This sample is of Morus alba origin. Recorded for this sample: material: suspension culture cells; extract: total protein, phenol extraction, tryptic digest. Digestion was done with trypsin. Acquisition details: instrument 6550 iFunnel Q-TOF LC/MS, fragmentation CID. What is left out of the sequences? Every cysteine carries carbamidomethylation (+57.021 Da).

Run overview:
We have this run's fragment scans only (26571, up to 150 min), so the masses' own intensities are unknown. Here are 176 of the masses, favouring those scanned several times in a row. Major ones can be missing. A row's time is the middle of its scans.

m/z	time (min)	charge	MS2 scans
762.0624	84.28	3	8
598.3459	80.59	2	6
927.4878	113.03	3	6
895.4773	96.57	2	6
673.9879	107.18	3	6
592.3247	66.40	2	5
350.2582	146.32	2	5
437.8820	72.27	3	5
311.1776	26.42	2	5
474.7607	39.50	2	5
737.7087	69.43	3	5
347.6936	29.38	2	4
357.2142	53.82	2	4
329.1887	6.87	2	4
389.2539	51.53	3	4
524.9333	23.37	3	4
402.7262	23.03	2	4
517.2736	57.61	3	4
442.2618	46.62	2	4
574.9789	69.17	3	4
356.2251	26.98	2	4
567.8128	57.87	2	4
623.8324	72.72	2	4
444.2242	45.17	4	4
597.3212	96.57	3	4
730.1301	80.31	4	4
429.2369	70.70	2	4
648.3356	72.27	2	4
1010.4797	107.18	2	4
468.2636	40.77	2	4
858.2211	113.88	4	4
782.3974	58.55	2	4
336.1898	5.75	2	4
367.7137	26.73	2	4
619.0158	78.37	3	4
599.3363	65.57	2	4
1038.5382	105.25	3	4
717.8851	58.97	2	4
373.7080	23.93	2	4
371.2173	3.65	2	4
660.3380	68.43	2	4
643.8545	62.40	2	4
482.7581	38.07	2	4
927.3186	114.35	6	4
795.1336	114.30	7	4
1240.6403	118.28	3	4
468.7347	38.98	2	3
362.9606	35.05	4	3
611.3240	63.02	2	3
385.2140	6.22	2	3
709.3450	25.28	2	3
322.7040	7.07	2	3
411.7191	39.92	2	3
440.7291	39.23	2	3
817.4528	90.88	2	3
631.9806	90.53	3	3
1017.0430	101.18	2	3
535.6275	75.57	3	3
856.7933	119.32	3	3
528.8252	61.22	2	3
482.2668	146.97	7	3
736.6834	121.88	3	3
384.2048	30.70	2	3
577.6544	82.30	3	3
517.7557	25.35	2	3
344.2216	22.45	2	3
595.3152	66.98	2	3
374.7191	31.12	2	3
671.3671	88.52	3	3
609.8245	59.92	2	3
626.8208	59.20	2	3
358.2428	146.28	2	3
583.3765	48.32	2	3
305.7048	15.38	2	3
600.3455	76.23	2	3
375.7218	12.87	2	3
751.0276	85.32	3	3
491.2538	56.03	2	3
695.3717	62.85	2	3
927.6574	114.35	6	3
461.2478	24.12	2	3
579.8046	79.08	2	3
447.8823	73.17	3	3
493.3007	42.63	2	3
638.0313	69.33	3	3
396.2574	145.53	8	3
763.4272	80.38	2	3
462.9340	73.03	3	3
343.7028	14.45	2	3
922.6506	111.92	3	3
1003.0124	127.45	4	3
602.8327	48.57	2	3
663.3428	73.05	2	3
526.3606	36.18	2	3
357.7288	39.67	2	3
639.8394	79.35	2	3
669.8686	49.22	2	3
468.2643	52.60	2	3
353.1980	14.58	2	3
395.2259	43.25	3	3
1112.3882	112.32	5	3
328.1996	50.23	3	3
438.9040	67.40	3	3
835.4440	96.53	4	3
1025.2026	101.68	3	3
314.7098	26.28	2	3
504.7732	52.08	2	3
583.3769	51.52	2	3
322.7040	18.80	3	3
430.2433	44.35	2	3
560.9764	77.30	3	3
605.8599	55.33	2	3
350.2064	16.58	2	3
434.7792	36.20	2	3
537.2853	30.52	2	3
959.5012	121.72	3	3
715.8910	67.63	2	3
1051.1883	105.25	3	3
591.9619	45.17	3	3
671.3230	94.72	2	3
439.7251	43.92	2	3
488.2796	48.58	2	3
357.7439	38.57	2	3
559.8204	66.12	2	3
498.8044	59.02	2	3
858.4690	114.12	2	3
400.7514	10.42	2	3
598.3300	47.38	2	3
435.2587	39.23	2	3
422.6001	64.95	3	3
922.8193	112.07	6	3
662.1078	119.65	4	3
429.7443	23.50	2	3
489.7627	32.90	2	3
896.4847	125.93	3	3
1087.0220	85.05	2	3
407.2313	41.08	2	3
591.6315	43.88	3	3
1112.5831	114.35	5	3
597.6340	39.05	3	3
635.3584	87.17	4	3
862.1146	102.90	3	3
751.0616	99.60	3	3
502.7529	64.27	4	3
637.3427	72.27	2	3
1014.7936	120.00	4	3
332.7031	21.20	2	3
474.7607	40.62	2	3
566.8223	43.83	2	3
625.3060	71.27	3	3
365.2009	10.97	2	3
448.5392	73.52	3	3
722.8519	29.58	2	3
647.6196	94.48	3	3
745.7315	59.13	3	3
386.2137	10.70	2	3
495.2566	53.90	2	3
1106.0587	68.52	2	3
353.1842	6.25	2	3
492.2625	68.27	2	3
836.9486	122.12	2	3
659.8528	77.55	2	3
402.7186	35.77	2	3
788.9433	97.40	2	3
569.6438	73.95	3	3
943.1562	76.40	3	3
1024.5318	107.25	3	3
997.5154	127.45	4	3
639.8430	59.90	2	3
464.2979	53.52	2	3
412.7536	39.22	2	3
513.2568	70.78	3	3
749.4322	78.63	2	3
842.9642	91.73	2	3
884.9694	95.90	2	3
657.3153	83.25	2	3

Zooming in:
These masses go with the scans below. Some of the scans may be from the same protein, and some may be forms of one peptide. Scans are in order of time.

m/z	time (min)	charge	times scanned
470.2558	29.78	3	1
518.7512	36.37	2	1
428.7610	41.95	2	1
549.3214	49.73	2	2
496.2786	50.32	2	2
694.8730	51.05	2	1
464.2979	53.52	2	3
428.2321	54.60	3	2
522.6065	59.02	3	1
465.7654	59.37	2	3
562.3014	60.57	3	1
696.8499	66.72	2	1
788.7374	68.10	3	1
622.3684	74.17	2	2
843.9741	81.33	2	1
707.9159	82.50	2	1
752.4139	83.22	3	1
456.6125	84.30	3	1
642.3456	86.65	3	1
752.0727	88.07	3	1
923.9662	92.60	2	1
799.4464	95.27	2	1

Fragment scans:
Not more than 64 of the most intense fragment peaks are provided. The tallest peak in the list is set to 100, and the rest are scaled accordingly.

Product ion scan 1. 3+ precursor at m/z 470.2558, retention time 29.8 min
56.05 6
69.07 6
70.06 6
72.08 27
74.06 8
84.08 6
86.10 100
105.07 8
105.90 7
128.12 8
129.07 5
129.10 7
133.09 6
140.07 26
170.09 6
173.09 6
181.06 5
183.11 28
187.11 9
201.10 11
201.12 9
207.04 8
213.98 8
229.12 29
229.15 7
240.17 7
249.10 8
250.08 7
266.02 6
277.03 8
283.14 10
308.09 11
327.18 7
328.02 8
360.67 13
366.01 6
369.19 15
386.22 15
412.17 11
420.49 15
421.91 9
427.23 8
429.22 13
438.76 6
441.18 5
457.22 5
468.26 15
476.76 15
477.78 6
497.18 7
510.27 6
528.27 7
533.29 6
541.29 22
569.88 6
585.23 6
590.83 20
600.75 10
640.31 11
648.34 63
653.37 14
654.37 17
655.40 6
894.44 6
What each peak is: 386.22 y3 +PNR, 653.37 y6 +PAV, 327.18 y6^2+, 476.76 y9^2+ +NGK, 541.29 y10^2+ +E, 590.83 y11^2+ +V, 648.34 y12^2+ +D, 229.12 b2 +ID, 457.22 b4 +VE, 427.23 b8^2+, 369.19 y3-NH3, 468.26 y4-NH3, 201.12 a2, 70.06 P immonium, 72.08 V immonium, 84.08 K-NH3 immonium, 86.10 L/I immonium
Putative peptide: IDVENGKPAVPNR
Estimated confidence: confident
Source protein: Phenylalanine ammonia-lyase (PAL1, A0A0M4KXK5, Morus alba)

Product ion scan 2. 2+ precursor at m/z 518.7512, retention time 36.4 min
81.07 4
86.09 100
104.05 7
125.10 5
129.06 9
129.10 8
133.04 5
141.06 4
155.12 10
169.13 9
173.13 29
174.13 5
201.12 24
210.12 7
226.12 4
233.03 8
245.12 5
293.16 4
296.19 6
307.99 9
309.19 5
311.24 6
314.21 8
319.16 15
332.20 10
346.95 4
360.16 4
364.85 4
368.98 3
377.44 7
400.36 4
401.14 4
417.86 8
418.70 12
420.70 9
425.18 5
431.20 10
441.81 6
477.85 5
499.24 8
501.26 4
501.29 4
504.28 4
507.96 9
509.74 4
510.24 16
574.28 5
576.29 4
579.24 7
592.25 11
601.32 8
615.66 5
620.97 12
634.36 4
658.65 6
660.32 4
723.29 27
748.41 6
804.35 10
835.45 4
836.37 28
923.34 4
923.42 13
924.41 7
What each peak is: 592.25 y5, 723.29 y6 +M, 836.37 y7 +L, 418.70 y7^2+, 923.42 y8 +S, 201.12 b2 +LS, 314.21 b3 +L, 129.10 y1-H2O, 296.19 b3-H2O, 173.13 a2, 509.74 parent-H2O^2+, 510.24 parent-NH3^2+, 86.09 L/I immonium, 104.05 M immonium
Putative peptide: LSLMNDTDK
Estimated confidence: fairly confident
Source protein: Chaperone protein (L484_020994, W9R4N2, Morus notabilis)

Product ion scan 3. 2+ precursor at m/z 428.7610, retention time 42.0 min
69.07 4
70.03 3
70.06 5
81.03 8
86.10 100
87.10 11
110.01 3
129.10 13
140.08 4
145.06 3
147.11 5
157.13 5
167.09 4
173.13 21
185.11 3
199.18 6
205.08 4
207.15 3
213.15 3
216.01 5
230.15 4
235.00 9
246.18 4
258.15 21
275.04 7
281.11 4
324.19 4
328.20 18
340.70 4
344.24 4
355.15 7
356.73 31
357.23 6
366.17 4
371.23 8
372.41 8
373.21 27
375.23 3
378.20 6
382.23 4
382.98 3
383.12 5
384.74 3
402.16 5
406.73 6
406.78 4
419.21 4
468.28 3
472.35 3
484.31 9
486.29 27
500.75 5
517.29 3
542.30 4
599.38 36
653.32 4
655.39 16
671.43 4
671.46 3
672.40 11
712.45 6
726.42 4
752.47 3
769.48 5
What each peak is: 147.11 y1 +K, 486.29 y4 +EPI, 599.38 y5 +L, 258.15 b2 +EK, 371.23 b3 +L, 468.28 y4-H2O, 70.06 P immonium, 86.10 L/I immonium, 87.10 L/I immonium 13C
Putative peptide: EKLEPIK
Estimated confidence: doubtful
Alternative assignments: SIGPLEIK, doubtful
More than one sequence is compatible with the scan.

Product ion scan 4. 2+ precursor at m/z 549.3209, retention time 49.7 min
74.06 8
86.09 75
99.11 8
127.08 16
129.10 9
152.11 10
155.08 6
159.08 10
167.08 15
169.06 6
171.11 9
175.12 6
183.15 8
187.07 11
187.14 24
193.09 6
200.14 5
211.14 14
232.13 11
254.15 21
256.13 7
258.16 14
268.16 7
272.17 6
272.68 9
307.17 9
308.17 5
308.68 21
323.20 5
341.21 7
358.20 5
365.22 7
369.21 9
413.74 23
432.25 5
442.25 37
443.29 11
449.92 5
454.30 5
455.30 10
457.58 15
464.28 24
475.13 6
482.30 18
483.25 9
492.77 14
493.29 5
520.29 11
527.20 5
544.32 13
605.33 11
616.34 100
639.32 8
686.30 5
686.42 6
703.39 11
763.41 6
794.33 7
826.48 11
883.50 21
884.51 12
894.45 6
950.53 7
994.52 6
What each peak is: 175.12 y1 +R, 616.34 y6, 308.68 y6^2+, 365.22 y7^2+ +I, 826.48 y8 +P, 413.74 y8^2+, 883.50 y9 +G, 442.25 y9^2+, 492.77 y10^2+ +T, 369.21 b4, 482.30 b5 +I, 254.15 b3-H2O, 464.28 b5-H2O, 187.14 a2, 454.30 a5, 159.08 internal-TG, 183.15 internal-PI-CO, 211.14 internal-PI, 256.13 internal-TGP, 74.06 T immonium, 86.09 L/I immonium
Putative peptide: LTGPIPSSIGR
Estimated confidence: confident
Source protein: Polygalacturonase inhibitor (L484_028061, W9SWB8, Morus notabilis)

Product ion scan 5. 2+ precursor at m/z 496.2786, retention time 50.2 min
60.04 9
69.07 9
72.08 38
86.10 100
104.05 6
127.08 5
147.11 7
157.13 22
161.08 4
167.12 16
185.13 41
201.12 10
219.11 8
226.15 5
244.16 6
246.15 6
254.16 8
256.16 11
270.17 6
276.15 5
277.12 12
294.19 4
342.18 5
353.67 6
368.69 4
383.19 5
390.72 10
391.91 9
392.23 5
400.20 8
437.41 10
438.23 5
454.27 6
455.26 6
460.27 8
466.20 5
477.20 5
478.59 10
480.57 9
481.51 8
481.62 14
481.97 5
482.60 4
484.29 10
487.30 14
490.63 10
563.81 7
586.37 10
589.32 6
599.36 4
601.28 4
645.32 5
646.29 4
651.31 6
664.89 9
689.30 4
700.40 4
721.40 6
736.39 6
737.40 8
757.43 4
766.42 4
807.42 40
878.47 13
What each peak is: 147.11 y1 +K, 460.27 y4 +AEI, 589.32 y5 +E, 736.39 y6 +F, 368.69 y6^2+, 807.42 y7 +A, 878.47 y8 +A, 185.13 b2 +IA, 256.16 b3 +A, 167.12 b2-H2O, 86.10 L/I immonium
Putative peptide: IAAFEAEIK
Estimated confidence: confident
Source protein: Phenylalanine ammonia-lyase (PAL1, A0A0M4KXK5, Morus alba)

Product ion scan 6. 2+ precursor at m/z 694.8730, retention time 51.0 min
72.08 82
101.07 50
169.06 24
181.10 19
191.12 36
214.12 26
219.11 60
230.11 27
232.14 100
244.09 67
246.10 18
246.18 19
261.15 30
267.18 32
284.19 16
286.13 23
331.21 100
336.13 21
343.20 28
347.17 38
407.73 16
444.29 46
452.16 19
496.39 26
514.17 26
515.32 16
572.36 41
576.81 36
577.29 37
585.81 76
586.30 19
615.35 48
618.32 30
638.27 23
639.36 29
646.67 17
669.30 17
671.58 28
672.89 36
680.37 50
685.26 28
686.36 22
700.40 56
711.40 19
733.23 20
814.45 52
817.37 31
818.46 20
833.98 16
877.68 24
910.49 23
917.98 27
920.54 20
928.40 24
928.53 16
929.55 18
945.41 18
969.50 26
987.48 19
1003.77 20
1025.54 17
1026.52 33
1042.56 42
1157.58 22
What each peak is: 232.14 y2 +GR, 331.21 y3 +V, 444.29 y4 +I, 515.32 y5 +A, 572.36 y6 +G, 700.40 y7 +Q, 814.45 y8 +N, 407.73 y8^2+, 1042.56 y10 +DL, 585.81 y11^2+ +Q, 219.11 b2 +AF, 347.17 b3 +Q, 817.37 b7, 1157.58 b11, 910.49 y9-NH3, 1025.54 y10-NH3, 576.81 y11-H2O^2+, 577.29 y11-NH3^2+, 928.40 b9-NH3, 191.12 a2, 686.36 parent-NH3^2+, 244.09 internal-QD, 284.19 internal-AIV, 72.08 V immonium, 101.07 Q immonium
Putative peptide: AFQDLNQGAIVGR
Estimated confidence: confident
Source protein: Succinate-semialdehyde dehydrogenase (Acetylating) (L484_013106, W9RCD5, Morus notabilis)

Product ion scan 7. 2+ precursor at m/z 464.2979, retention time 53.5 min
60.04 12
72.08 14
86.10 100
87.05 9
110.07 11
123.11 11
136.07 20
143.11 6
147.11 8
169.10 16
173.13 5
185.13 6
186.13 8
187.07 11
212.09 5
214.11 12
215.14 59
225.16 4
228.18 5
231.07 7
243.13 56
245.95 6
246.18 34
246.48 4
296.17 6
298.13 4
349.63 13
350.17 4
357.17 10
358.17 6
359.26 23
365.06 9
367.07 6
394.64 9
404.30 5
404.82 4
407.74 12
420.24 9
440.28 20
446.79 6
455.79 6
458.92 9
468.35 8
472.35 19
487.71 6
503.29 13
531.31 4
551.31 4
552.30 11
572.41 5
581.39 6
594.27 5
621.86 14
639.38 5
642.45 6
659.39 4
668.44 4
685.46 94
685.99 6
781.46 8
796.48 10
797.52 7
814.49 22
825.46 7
What each peak is: 147.11 y1 +K, 246.18 y2 +V, 359.26 y3 +I, 472.35 y4 +L, 685.46 y6 +NV, 814.49 y7 +E, 243.13 b2 +LE, 357.17 b3 +N, 668.44 y6-NH3, 796.48 y7-H2O, 551.31 b5-H2O, 552.30 b5-NH3, 215.14 a2, 440.28 internal-NVLI, 72.08 V immonium, 86.10 L/I immonium
Putative peptide: LENVLIVK
Estimated confidence: confident
Source protein: Putative Xaa-Pro aminopeptidase P (L484_009039, W9RAY7, Morus notabilis)

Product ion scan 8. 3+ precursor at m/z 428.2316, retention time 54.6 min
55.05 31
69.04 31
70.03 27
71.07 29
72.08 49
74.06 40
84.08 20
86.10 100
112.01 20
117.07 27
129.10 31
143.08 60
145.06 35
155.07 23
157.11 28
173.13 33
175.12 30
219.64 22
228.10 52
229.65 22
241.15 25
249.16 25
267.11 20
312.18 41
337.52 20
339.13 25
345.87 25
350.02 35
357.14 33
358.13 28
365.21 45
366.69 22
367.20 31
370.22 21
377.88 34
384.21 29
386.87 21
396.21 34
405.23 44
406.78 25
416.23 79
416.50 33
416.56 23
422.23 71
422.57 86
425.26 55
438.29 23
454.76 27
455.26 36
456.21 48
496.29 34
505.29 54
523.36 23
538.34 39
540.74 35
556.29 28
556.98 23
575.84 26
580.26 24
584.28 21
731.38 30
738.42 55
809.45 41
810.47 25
What each peak is: none
Putative peptide: none found

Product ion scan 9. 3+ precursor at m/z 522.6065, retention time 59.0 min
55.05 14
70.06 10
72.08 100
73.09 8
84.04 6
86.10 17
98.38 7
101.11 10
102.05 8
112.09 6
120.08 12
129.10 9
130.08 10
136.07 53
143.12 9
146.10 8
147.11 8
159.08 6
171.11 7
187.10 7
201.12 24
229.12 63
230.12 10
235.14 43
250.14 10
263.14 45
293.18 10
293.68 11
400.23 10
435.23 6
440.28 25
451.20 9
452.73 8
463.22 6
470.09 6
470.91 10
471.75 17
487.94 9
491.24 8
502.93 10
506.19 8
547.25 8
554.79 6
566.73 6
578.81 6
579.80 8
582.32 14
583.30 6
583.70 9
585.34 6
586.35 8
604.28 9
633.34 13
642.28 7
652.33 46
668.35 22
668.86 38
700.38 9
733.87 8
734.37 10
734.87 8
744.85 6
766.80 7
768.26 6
What each peak is: 400.23 y4, 585.34 y6 +GK, 293.18 y6^2+, 700.38 y7 +D, 471.75 y9^2+ +EI, 578.81 y11^2+ +DV, 652.33 y12^2+ +F, 435.23 y12^3+, 733.87 y13^2+ +Y, 263.14 b2 +VY, 235.14 a2, 229.12 internal-VE, 70.06 P immonium, 72.08 V immonium, 84.04 E-H2O immonium, 86.10 L/I immonium, 102.05 E immonium, 112.09 R-NH3 immonium, 120.08 F immonium, 136.07 Y immonium, 734.37 y13^2+ 13C
Putative peptide: VYFDVEIDGKPAGR
Estimated confidence: confident
Source protein: Peptidyl-prolyl cis-trans isomerase (L484_022005, W9RP45, Morus notabilis)

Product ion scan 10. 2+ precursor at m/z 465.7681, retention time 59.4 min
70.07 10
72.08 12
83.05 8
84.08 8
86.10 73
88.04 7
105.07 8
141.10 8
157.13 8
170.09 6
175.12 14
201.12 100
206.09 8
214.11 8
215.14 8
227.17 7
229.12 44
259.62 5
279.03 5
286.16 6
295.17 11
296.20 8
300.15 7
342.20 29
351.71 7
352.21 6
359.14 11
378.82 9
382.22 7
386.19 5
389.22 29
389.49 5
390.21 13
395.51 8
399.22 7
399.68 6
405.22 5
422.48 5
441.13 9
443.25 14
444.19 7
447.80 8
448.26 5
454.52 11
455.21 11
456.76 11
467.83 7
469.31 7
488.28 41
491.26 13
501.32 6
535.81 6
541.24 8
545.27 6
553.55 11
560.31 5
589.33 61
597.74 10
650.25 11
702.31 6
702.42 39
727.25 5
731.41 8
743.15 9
What each peak is: 175.12 y1 +R, 389.22 y3 +VD, 488.28 y4 +V, 589.33 y5 +T, 295.17 y5^2+, 702.42 y6 +L, 351.71 y6^2+, 229.12 b2 +DL, 342.20 b3 +L, 443.25 b4 +T, 88.04 a1, 201.12 a2, 456.76 parent-H2O^2+, 215.14 internal-LT, 72.08 V immonium, 86.10 L/I immonium
Putative peptide: DLLTVVDR
Estimated confidence: confident
Source protein: Phenylalanine ammonia-lyase (PAL1, A0A0M4KXK5, Morus alba)

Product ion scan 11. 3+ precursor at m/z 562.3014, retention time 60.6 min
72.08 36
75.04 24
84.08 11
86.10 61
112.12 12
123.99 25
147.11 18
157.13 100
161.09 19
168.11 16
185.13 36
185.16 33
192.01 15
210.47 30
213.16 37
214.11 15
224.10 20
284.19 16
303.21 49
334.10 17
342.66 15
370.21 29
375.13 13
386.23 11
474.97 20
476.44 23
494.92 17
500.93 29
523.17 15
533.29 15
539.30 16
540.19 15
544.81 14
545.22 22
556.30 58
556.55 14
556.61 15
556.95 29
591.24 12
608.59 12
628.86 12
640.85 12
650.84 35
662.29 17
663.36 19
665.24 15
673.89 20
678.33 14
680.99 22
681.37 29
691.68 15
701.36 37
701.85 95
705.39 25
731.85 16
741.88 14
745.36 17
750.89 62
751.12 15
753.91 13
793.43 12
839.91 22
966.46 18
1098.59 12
What each peak is: none
Putative peptide: unidentified

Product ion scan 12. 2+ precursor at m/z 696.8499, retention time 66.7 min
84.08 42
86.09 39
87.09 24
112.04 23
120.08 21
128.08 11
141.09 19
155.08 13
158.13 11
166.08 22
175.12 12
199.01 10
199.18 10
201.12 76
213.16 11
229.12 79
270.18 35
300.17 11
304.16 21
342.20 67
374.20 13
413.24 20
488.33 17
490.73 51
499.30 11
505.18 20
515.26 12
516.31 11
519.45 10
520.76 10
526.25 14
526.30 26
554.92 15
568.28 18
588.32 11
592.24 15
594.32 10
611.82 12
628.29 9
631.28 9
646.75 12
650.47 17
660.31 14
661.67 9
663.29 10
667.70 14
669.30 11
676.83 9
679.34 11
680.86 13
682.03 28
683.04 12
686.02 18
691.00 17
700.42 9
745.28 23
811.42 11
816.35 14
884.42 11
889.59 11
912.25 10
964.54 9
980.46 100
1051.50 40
What each peak is: 980.46 y8, 490.73 y8^2+, 1051.50 y9 +A, 526.25 y9^2+, 229.12 b2 +DI, 342.20 b3 +L, 413.24 b4 +A, 201.12 a2, 86.09 L/I immonium
Putative peptide: DILAPYLDESEK
Estimated confidence: leaning
Source protein: Putative Xaa-Pro aminopeptidase P (L484_009039, W9RAY7, Morus notabilis), if the peptide is right

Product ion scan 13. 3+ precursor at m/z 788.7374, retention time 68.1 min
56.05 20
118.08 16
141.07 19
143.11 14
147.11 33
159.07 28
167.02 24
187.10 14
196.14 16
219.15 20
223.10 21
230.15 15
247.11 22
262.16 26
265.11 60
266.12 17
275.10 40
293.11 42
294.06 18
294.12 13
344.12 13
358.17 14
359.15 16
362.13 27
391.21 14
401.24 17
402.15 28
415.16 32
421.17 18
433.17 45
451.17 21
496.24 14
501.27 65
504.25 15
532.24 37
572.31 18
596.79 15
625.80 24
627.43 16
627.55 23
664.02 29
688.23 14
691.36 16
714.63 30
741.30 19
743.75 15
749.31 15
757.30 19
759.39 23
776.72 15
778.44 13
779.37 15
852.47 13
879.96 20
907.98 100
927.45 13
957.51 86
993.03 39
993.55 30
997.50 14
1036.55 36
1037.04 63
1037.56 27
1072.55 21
What each peak is: 501.27 y5, 1072.55 y10, 572.31 y11^2+ +A, 778.44 y15^2+, 907.98 y18^2+ +GSD, 957.51 y19^2+ +V, 993.03 y20^2+ +A, 1036.55 y21^2+ +S, 293.11 b2 +EY, 275.10 b2-H2O, 362.13 b3-H2O, 433.17 b4-H2O, 532.24 b5-H2O, 265.11 a2, 1037.04 y21^2+ 13C
Putative peptide: EYSAVGSDVSLLASDQLKPGEAK
Estimated confidence: fairly confident
Source protein: Putative Xaa-Pro aminopeptidase P (L484_009039, W9RAY7, Morus notabilis)

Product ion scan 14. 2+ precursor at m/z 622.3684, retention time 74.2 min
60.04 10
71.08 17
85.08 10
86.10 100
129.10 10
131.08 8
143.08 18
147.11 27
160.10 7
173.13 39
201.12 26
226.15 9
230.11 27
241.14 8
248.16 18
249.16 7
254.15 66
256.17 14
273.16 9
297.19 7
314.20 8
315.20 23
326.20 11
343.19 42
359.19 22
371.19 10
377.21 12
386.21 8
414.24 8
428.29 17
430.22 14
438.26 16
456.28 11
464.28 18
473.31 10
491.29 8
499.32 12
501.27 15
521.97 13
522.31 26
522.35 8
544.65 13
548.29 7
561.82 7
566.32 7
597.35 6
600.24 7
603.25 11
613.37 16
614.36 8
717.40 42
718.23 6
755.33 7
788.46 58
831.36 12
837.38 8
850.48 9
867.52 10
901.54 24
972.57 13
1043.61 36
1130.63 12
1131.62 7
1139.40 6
What each peak is: 147.11 y1 +K, 248.16 y2 +T, 377.21 y3 +E, 717.40 y6 +NIL, 788.46 y7 +A, 901.54 y8 +I, 972.57 y9 +A, 1043.61 y10 +A, 522.31 y10^2+, 1130.63 y11 +S, 201.12 b2 +LS, 343.19 b4 +AA, 456.28 b5 +I, 867.52 b9, 129.10 y1-H2O, 359.19 y3-H2O, 386.21 y7-NH3^2+, 254.15 b3-H2O, 173.13 a2, 315.20 a4, 428.29 a5, 230.11 internal-SAA, 86.10 L/I immonium
Putative peptide: LSAAIANILETK
Estimated confidence: confident
Source protein: Macrophage migration inhibitory factor-like protein (L484_009492, W9RBD8, Morus notabilis)

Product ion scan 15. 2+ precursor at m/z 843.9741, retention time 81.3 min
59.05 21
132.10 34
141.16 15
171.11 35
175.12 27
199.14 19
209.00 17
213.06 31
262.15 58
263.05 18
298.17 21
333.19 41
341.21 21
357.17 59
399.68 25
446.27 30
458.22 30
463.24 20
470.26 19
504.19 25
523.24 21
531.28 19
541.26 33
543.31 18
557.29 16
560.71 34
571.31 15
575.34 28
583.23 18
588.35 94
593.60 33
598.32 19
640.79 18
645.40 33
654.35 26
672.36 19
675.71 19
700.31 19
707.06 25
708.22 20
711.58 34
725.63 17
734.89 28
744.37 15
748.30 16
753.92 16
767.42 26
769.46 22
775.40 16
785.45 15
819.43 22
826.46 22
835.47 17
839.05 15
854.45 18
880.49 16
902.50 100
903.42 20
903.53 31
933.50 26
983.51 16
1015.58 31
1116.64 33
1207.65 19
What each peak is: 175.12 y1 +R, 262.15 y2 +S, 333.19 y3 +A, 446.27 y4 +I, 588.35 y6 +AA, 902.50 y9 +SQV, 1015.58 y10 +I, 1116.64 y11 +T, 171.11 b2 +LG, 357.17 b4 +GE, 458.22 b5 +T, 571.31 b6 +L, 672.36 b7 +T, 785.45 b8 +I, 654.35 b7-H2O, 767.42 b8-H2O, 854.45 b9-H2O, 983.51 b10-NH3, 835.47 parent-NH3^2+
Putative peptide: LGGETLTISQVAAIASR
Estimated confidence: confident
Source protein: Phenylalanine ammonia-lyase (PAL1, A0A0M4KXK5, Morus alba)

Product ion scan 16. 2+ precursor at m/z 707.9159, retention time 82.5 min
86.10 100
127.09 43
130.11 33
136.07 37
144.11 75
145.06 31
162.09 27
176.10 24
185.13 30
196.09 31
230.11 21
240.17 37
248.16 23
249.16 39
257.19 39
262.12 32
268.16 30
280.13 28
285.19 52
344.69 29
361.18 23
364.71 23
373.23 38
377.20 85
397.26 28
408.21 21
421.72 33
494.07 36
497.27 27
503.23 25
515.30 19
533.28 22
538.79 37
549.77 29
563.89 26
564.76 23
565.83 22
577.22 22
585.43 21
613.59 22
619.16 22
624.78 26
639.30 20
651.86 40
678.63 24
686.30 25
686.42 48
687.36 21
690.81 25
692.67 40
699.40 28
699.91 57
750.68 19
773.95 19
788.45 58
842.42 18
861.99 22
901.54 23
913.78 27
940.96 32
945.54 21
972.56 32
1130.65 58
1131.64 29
Against scan 14, this peptide measures about 171.10 Da heavier. Recurring here: scan 14's y2, y3, y7, y8, y9 and y11.
What each peak is: 248.16 y2 +TK, 377.20 y3 +E, 788.45 y7, 901.54 y8 +I, 972.56 y9 +A, 1130.65 y11 +SA, 565.83 y11^2+, 285.19 b2 +K(carb)L, 497.27 b5-NH3, 144.11 a1, 257.19 a2, 699.40 parent-NH3^2+, 230.11 internal-SAA, 86.10 L/I immonium
Putative peptide: K(carb)LSAAIANILETK
Estimated confidence: fairly confident
Source protein: Macrophage migration inhibitory factor-like protein (L484_009492, W9RBD8, Morus notabilis)

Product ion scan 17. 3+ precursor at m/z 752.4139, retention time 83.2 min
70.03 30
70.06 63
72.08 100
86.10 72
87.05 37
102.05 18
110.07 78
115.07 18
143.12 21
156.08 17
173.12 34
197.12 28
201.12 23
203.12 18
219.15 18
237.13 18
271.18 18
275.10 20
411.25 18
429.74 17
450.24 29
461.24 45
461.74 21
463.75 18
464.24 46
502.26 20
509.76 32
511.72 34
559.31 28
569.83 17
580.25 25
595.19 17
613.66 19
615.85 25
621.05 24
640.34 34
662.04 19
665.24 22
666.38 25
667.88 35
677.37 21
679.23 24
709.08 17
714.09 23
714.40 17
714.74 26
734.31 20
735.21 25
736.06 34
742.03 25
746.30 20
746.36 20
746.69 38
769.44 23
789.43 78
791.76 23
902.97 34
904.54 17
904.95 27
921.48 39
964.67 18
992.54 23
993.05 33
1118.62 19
What each peak is: 450.24 y4, 789.43 y7 +PLE, 463.75 y8^2+ +H, 667.88 y12^2+, 992.54 y18^2+, 662.04 y18^3+, 921.48 b8, 461.24 b8^2+, 509.76 b9^2+ +P, 559.31 b10^2+ +V, 615.85 b11^2+ +I, 70.06 P immonium, 72.08 V immonium, 86.10 L/I immonium, 87.05 N immonium, 110.07 H immonium
Putative peptide: DRPPVEINPVIVHPLEFAGR
Estimated confidence: fairly confident
Source protein: Putative Xaa-Pro aminopeptidase P (L484_009039, W9RAY7, Morus notabilis)

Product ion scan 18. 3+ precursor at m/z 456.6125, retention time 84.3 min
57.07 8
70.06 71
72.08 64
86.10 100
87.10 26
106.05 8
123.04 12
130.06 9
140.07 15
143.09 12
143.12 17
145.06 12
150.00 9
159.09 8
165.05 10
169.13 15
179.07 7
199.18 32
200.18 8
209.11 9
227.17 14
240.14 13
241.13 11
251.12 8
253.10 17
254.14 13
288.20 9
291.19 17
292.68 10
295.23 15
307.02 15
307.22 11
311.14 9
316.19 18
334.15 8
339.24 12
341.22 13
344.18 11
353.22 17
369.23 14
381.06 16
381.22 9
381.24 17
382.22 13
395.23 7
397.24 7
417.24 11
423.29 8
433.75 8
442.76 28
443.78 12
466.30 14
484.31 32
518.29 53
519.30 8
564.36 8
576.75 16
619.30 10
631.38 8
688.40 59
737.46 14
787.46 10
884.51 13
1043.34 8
What each peak is: 288.20 y2 +LR, 417.24 y3 +E, 518.29 y4 +T, 631.38 y5 +L, 316.19 y5^2+, 688.40 y6 +G, 787.46 y7 +V, 884.51 y8 +P, 442.76 y8^2+, 227.17 b2 +II, 484.31 b5 +GSL, 737.46 b8 +PVG, 433.75 y8-H2O^2+, 353.22 b4-H2O, 466.30 b5-H2O, 199.18 a2, 145.06 internal-GS, 70.06 P immonium, 72.08 V immonium, 86.10 L/I immonium
Putative peptide: IIGSLPVGLTELR
Estimated confidence: confident
Source protein: Polygalacturonase inhibitor (L484_028061, W9SWB8, Morus notabilis)

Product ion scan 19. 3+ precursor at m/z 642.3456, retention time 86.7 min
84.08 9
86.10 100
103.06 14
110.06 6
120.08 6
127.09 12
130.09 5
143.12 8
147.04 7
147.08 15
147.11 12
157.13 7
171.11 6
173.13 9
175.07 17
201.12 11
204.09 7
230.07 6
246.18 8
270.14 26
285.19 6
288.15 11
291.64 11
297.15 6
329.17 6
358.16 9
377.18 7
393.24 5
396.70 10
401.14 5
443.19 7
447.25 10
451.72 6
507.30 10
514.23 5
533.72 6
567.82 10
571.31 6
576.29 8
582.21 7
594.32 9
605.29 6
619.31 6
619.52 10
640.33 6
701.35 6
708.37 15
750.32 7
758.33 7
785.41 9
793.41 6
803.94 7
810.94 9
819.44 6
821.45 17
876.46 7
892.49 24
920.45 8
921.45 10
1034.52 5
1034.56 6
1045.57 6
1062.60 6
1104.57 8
What each peak is: none
Putative peptide: no peptide assigned

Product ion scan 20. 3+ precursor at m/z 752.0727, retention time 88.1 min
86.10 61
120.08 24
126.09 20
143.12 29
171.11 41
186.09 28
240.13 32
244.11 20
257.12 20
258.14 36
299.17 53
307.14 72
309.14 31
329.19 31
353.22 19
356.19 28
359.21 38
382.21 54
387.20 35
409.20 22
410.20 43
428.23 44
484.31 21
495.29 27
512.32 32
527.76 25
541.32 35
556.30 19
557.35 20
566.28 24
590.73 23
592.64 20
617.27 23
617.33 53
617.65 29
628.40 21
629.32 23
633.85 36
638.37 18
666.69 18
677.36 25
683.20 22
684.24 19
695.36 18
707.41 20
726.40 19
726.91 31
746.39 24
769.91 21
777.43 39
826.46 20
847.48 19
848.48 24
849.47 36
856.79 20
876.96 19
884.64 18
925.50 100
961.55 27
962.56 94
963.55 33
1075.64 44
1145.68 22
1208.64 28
What each peak is: 329.19 y3 +GPR, 629.32 y5 +HY, 556.30 y10^2+, 1208.64 y11 +P, 726.40 y14^2+ +SVG, 769.91 y15^2+ +S, 826.46 y16^2+ +I, 876.96 y17^2+ +T, 925.50 y18^2+ +P, 171.11 b2 +GL, 258.14 b3 +S, 240.13 b3-H2O, 387.20 b4-H2O, 143.12 a2, 746.39 parent-NH3^3+, 86.10 L/I immonium, 120.08 F immonium, 726.91 y14^2+ 13C
Putative peptide: GLSFPTISSVGPNAAIIHYGPR
Estimated confidence: confident
Source protein: Putative Xaa-Pro aminopeptidase P (L484_009039, W9RAY7, Morus notabilis)

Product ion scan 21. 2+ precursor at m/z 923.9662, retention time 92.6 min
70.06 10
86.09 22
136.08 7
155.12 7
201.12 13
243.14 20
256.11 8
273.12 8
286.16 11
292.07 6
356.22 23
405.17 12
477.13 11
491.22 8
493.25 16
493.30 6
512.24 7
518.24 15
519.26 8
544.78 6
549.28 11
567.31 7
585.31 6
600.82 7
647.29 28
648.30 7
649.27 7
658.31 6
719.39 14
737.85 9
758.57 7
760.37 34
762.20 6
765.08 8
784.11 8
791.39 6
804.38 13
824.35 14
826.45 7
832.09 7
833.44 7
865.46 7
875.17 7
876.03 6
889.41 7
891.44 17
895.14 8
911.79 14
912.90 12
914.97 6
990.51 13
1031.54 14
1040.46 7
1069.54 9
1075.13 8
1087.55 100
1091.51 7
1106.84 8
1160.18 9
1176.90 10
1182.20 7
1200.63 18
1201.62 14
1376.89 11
What each peak is: 549.28 y4, 719.39 y6 +GI, 891.44 y8 +GD, 990.51 y9 +V, 1087.55 y10 +P, 1200.63 y11 +L, 600.82 y11^2+, 243.14 b2 +IE, 356.22 b3 +I, 647.29 b5 +CM, 760.37 b6 +L, 1069.54 y10-H2O, 737.85 y13-NH3^2+, 914.97 parent-H2O^2+, 518.24 internal-ICML, 70.06 P immonium, 86.09 L/I immonium
Putative peptide: IEICMLPVGDGITLCR
Estimated confidence: confident
Source protein: Caffeoyl-CoA O-methyltransferase (L484_027504, W9S8U4, Morus notabilis)

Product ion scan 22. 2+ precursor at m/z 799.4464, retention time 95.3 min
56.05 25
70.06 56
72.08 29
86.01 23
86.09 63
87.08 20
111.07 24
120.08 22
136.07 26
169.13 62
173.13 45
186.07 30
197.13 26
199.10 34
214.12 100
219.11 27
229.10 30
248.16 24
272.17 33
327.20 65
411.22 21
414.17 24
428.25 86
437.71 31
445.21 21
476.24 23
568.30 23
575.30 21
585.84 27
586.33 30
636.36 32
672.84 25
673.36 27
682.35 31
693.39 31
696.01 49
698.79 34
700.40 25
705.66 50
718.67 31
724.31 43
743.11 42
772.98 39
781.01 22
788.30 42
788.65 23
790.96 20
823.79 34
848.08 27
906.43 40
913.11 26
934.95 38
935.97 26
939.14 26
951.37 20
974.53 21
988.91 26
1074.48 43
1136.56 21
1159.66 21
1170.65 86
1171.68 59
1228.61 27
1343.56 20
What each peak is: none
Putative peptide: no confident match

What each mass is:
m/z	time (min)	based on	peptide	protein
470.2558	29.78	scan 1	IDVENGKPAVPNR	PAL1
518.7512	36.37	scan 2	LSLMNDTDK	Chaperone protein (W9R4N2)
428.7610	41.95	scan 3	EKLEPIK (only a guess)	-
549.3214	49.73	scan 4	LTGPIPSSIGR	Polygalacturonase inhibitor (W9SWB8)
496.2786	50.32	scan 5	IAAFEAEIK	PAL1
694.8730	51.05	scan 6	AFQDLNQGAIVGR	Succinate-semialdehyde dehydrogenase (Acetylating) (W9RCD5)
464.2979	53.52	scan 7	LENVLIVK	Putative Xaa-Pro aminopeptidase P (W9RAY7)
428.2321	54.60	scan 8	not assigned	-
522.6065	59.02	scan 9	VYFDVEIDGKPAGR	Peptidyl-prolyl cis-trans isomerase (W9RP45)
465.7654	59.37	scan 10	DLLTVVDR	PAL1
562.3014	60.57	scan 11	not assigned	-
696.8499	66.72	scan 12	DILAPYLDESEK (uncertain)	Putative Xaa-Pro aminopeptidase P (W9RAY7), if the peptide is right
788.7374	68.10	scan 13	EYSAVGSDVSLLASDQLKPGEAK	Putative Xaa-Pro aminopeptidase P (W9RAY7)
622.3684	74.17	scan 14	LSAAIANILETK	Macrophage migration inhibitory factor-like protein (W9RBD8)
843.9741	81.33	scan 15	LGGETLTISQVAAIASR	PAL1
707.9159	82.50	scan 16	K(carb)LSAAIANILETK	Macrophage migration inhibitory factor-like protein (W9RBD8)
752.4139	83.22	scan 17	DRPPVEINPVIVHPLEFAGR	Putative Xaa-Pro aminopeptidase P (W9RAY7)
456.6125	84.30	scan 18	IIGSLPVGLTELR	Polygalacturonase inhibitor (W9SWB8)
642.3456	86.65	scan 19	not assigned	-
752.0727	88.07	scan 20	GLSFPTISSVGPNAAIIHYGPR	Putative Xaa-Pro aminopeptidase P (W9RAY7)
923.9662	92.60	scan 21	IEICMLPVGDGITLCR	Caffeoyl-CoA O-methyltransferase (W9S8U4)
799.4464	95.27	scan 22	not assigned	-

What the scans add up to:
- Scans 1, 5, 10 and 15: 4 peptides of Phenylalanine ammonia-lyase (PAL1, A0A0M4KXK5, Morus alba). These scans cover residues 64-80, 571-578, 625-633 and 645-657 of its 722 residues.
- Scans 4 and 18: 2 peptides of Polygalacturonase inhibitor (L484_028061, W9SWB8, Morus notabilis). These scans cover residues 155-165 and 275-287 of its 332 residues.
- Scans 7, 13, 17 and 20: 4 peptides of Putative Xaa-Pro aminopeptidase P (L484_009039, W9RAY7, Morus notabilis). These scans cover residues 149-168, 251-273, 420-441 and 579-586 of its 660 residues. Scan 12 may belong here too.
- Scans 14 and 16: 2 peptides of Macrophage migration inhibitory factor-like protein (L484_009492, W9RBD8, Morus notabilis). These scans cover residues 37-49 of its 82 residues.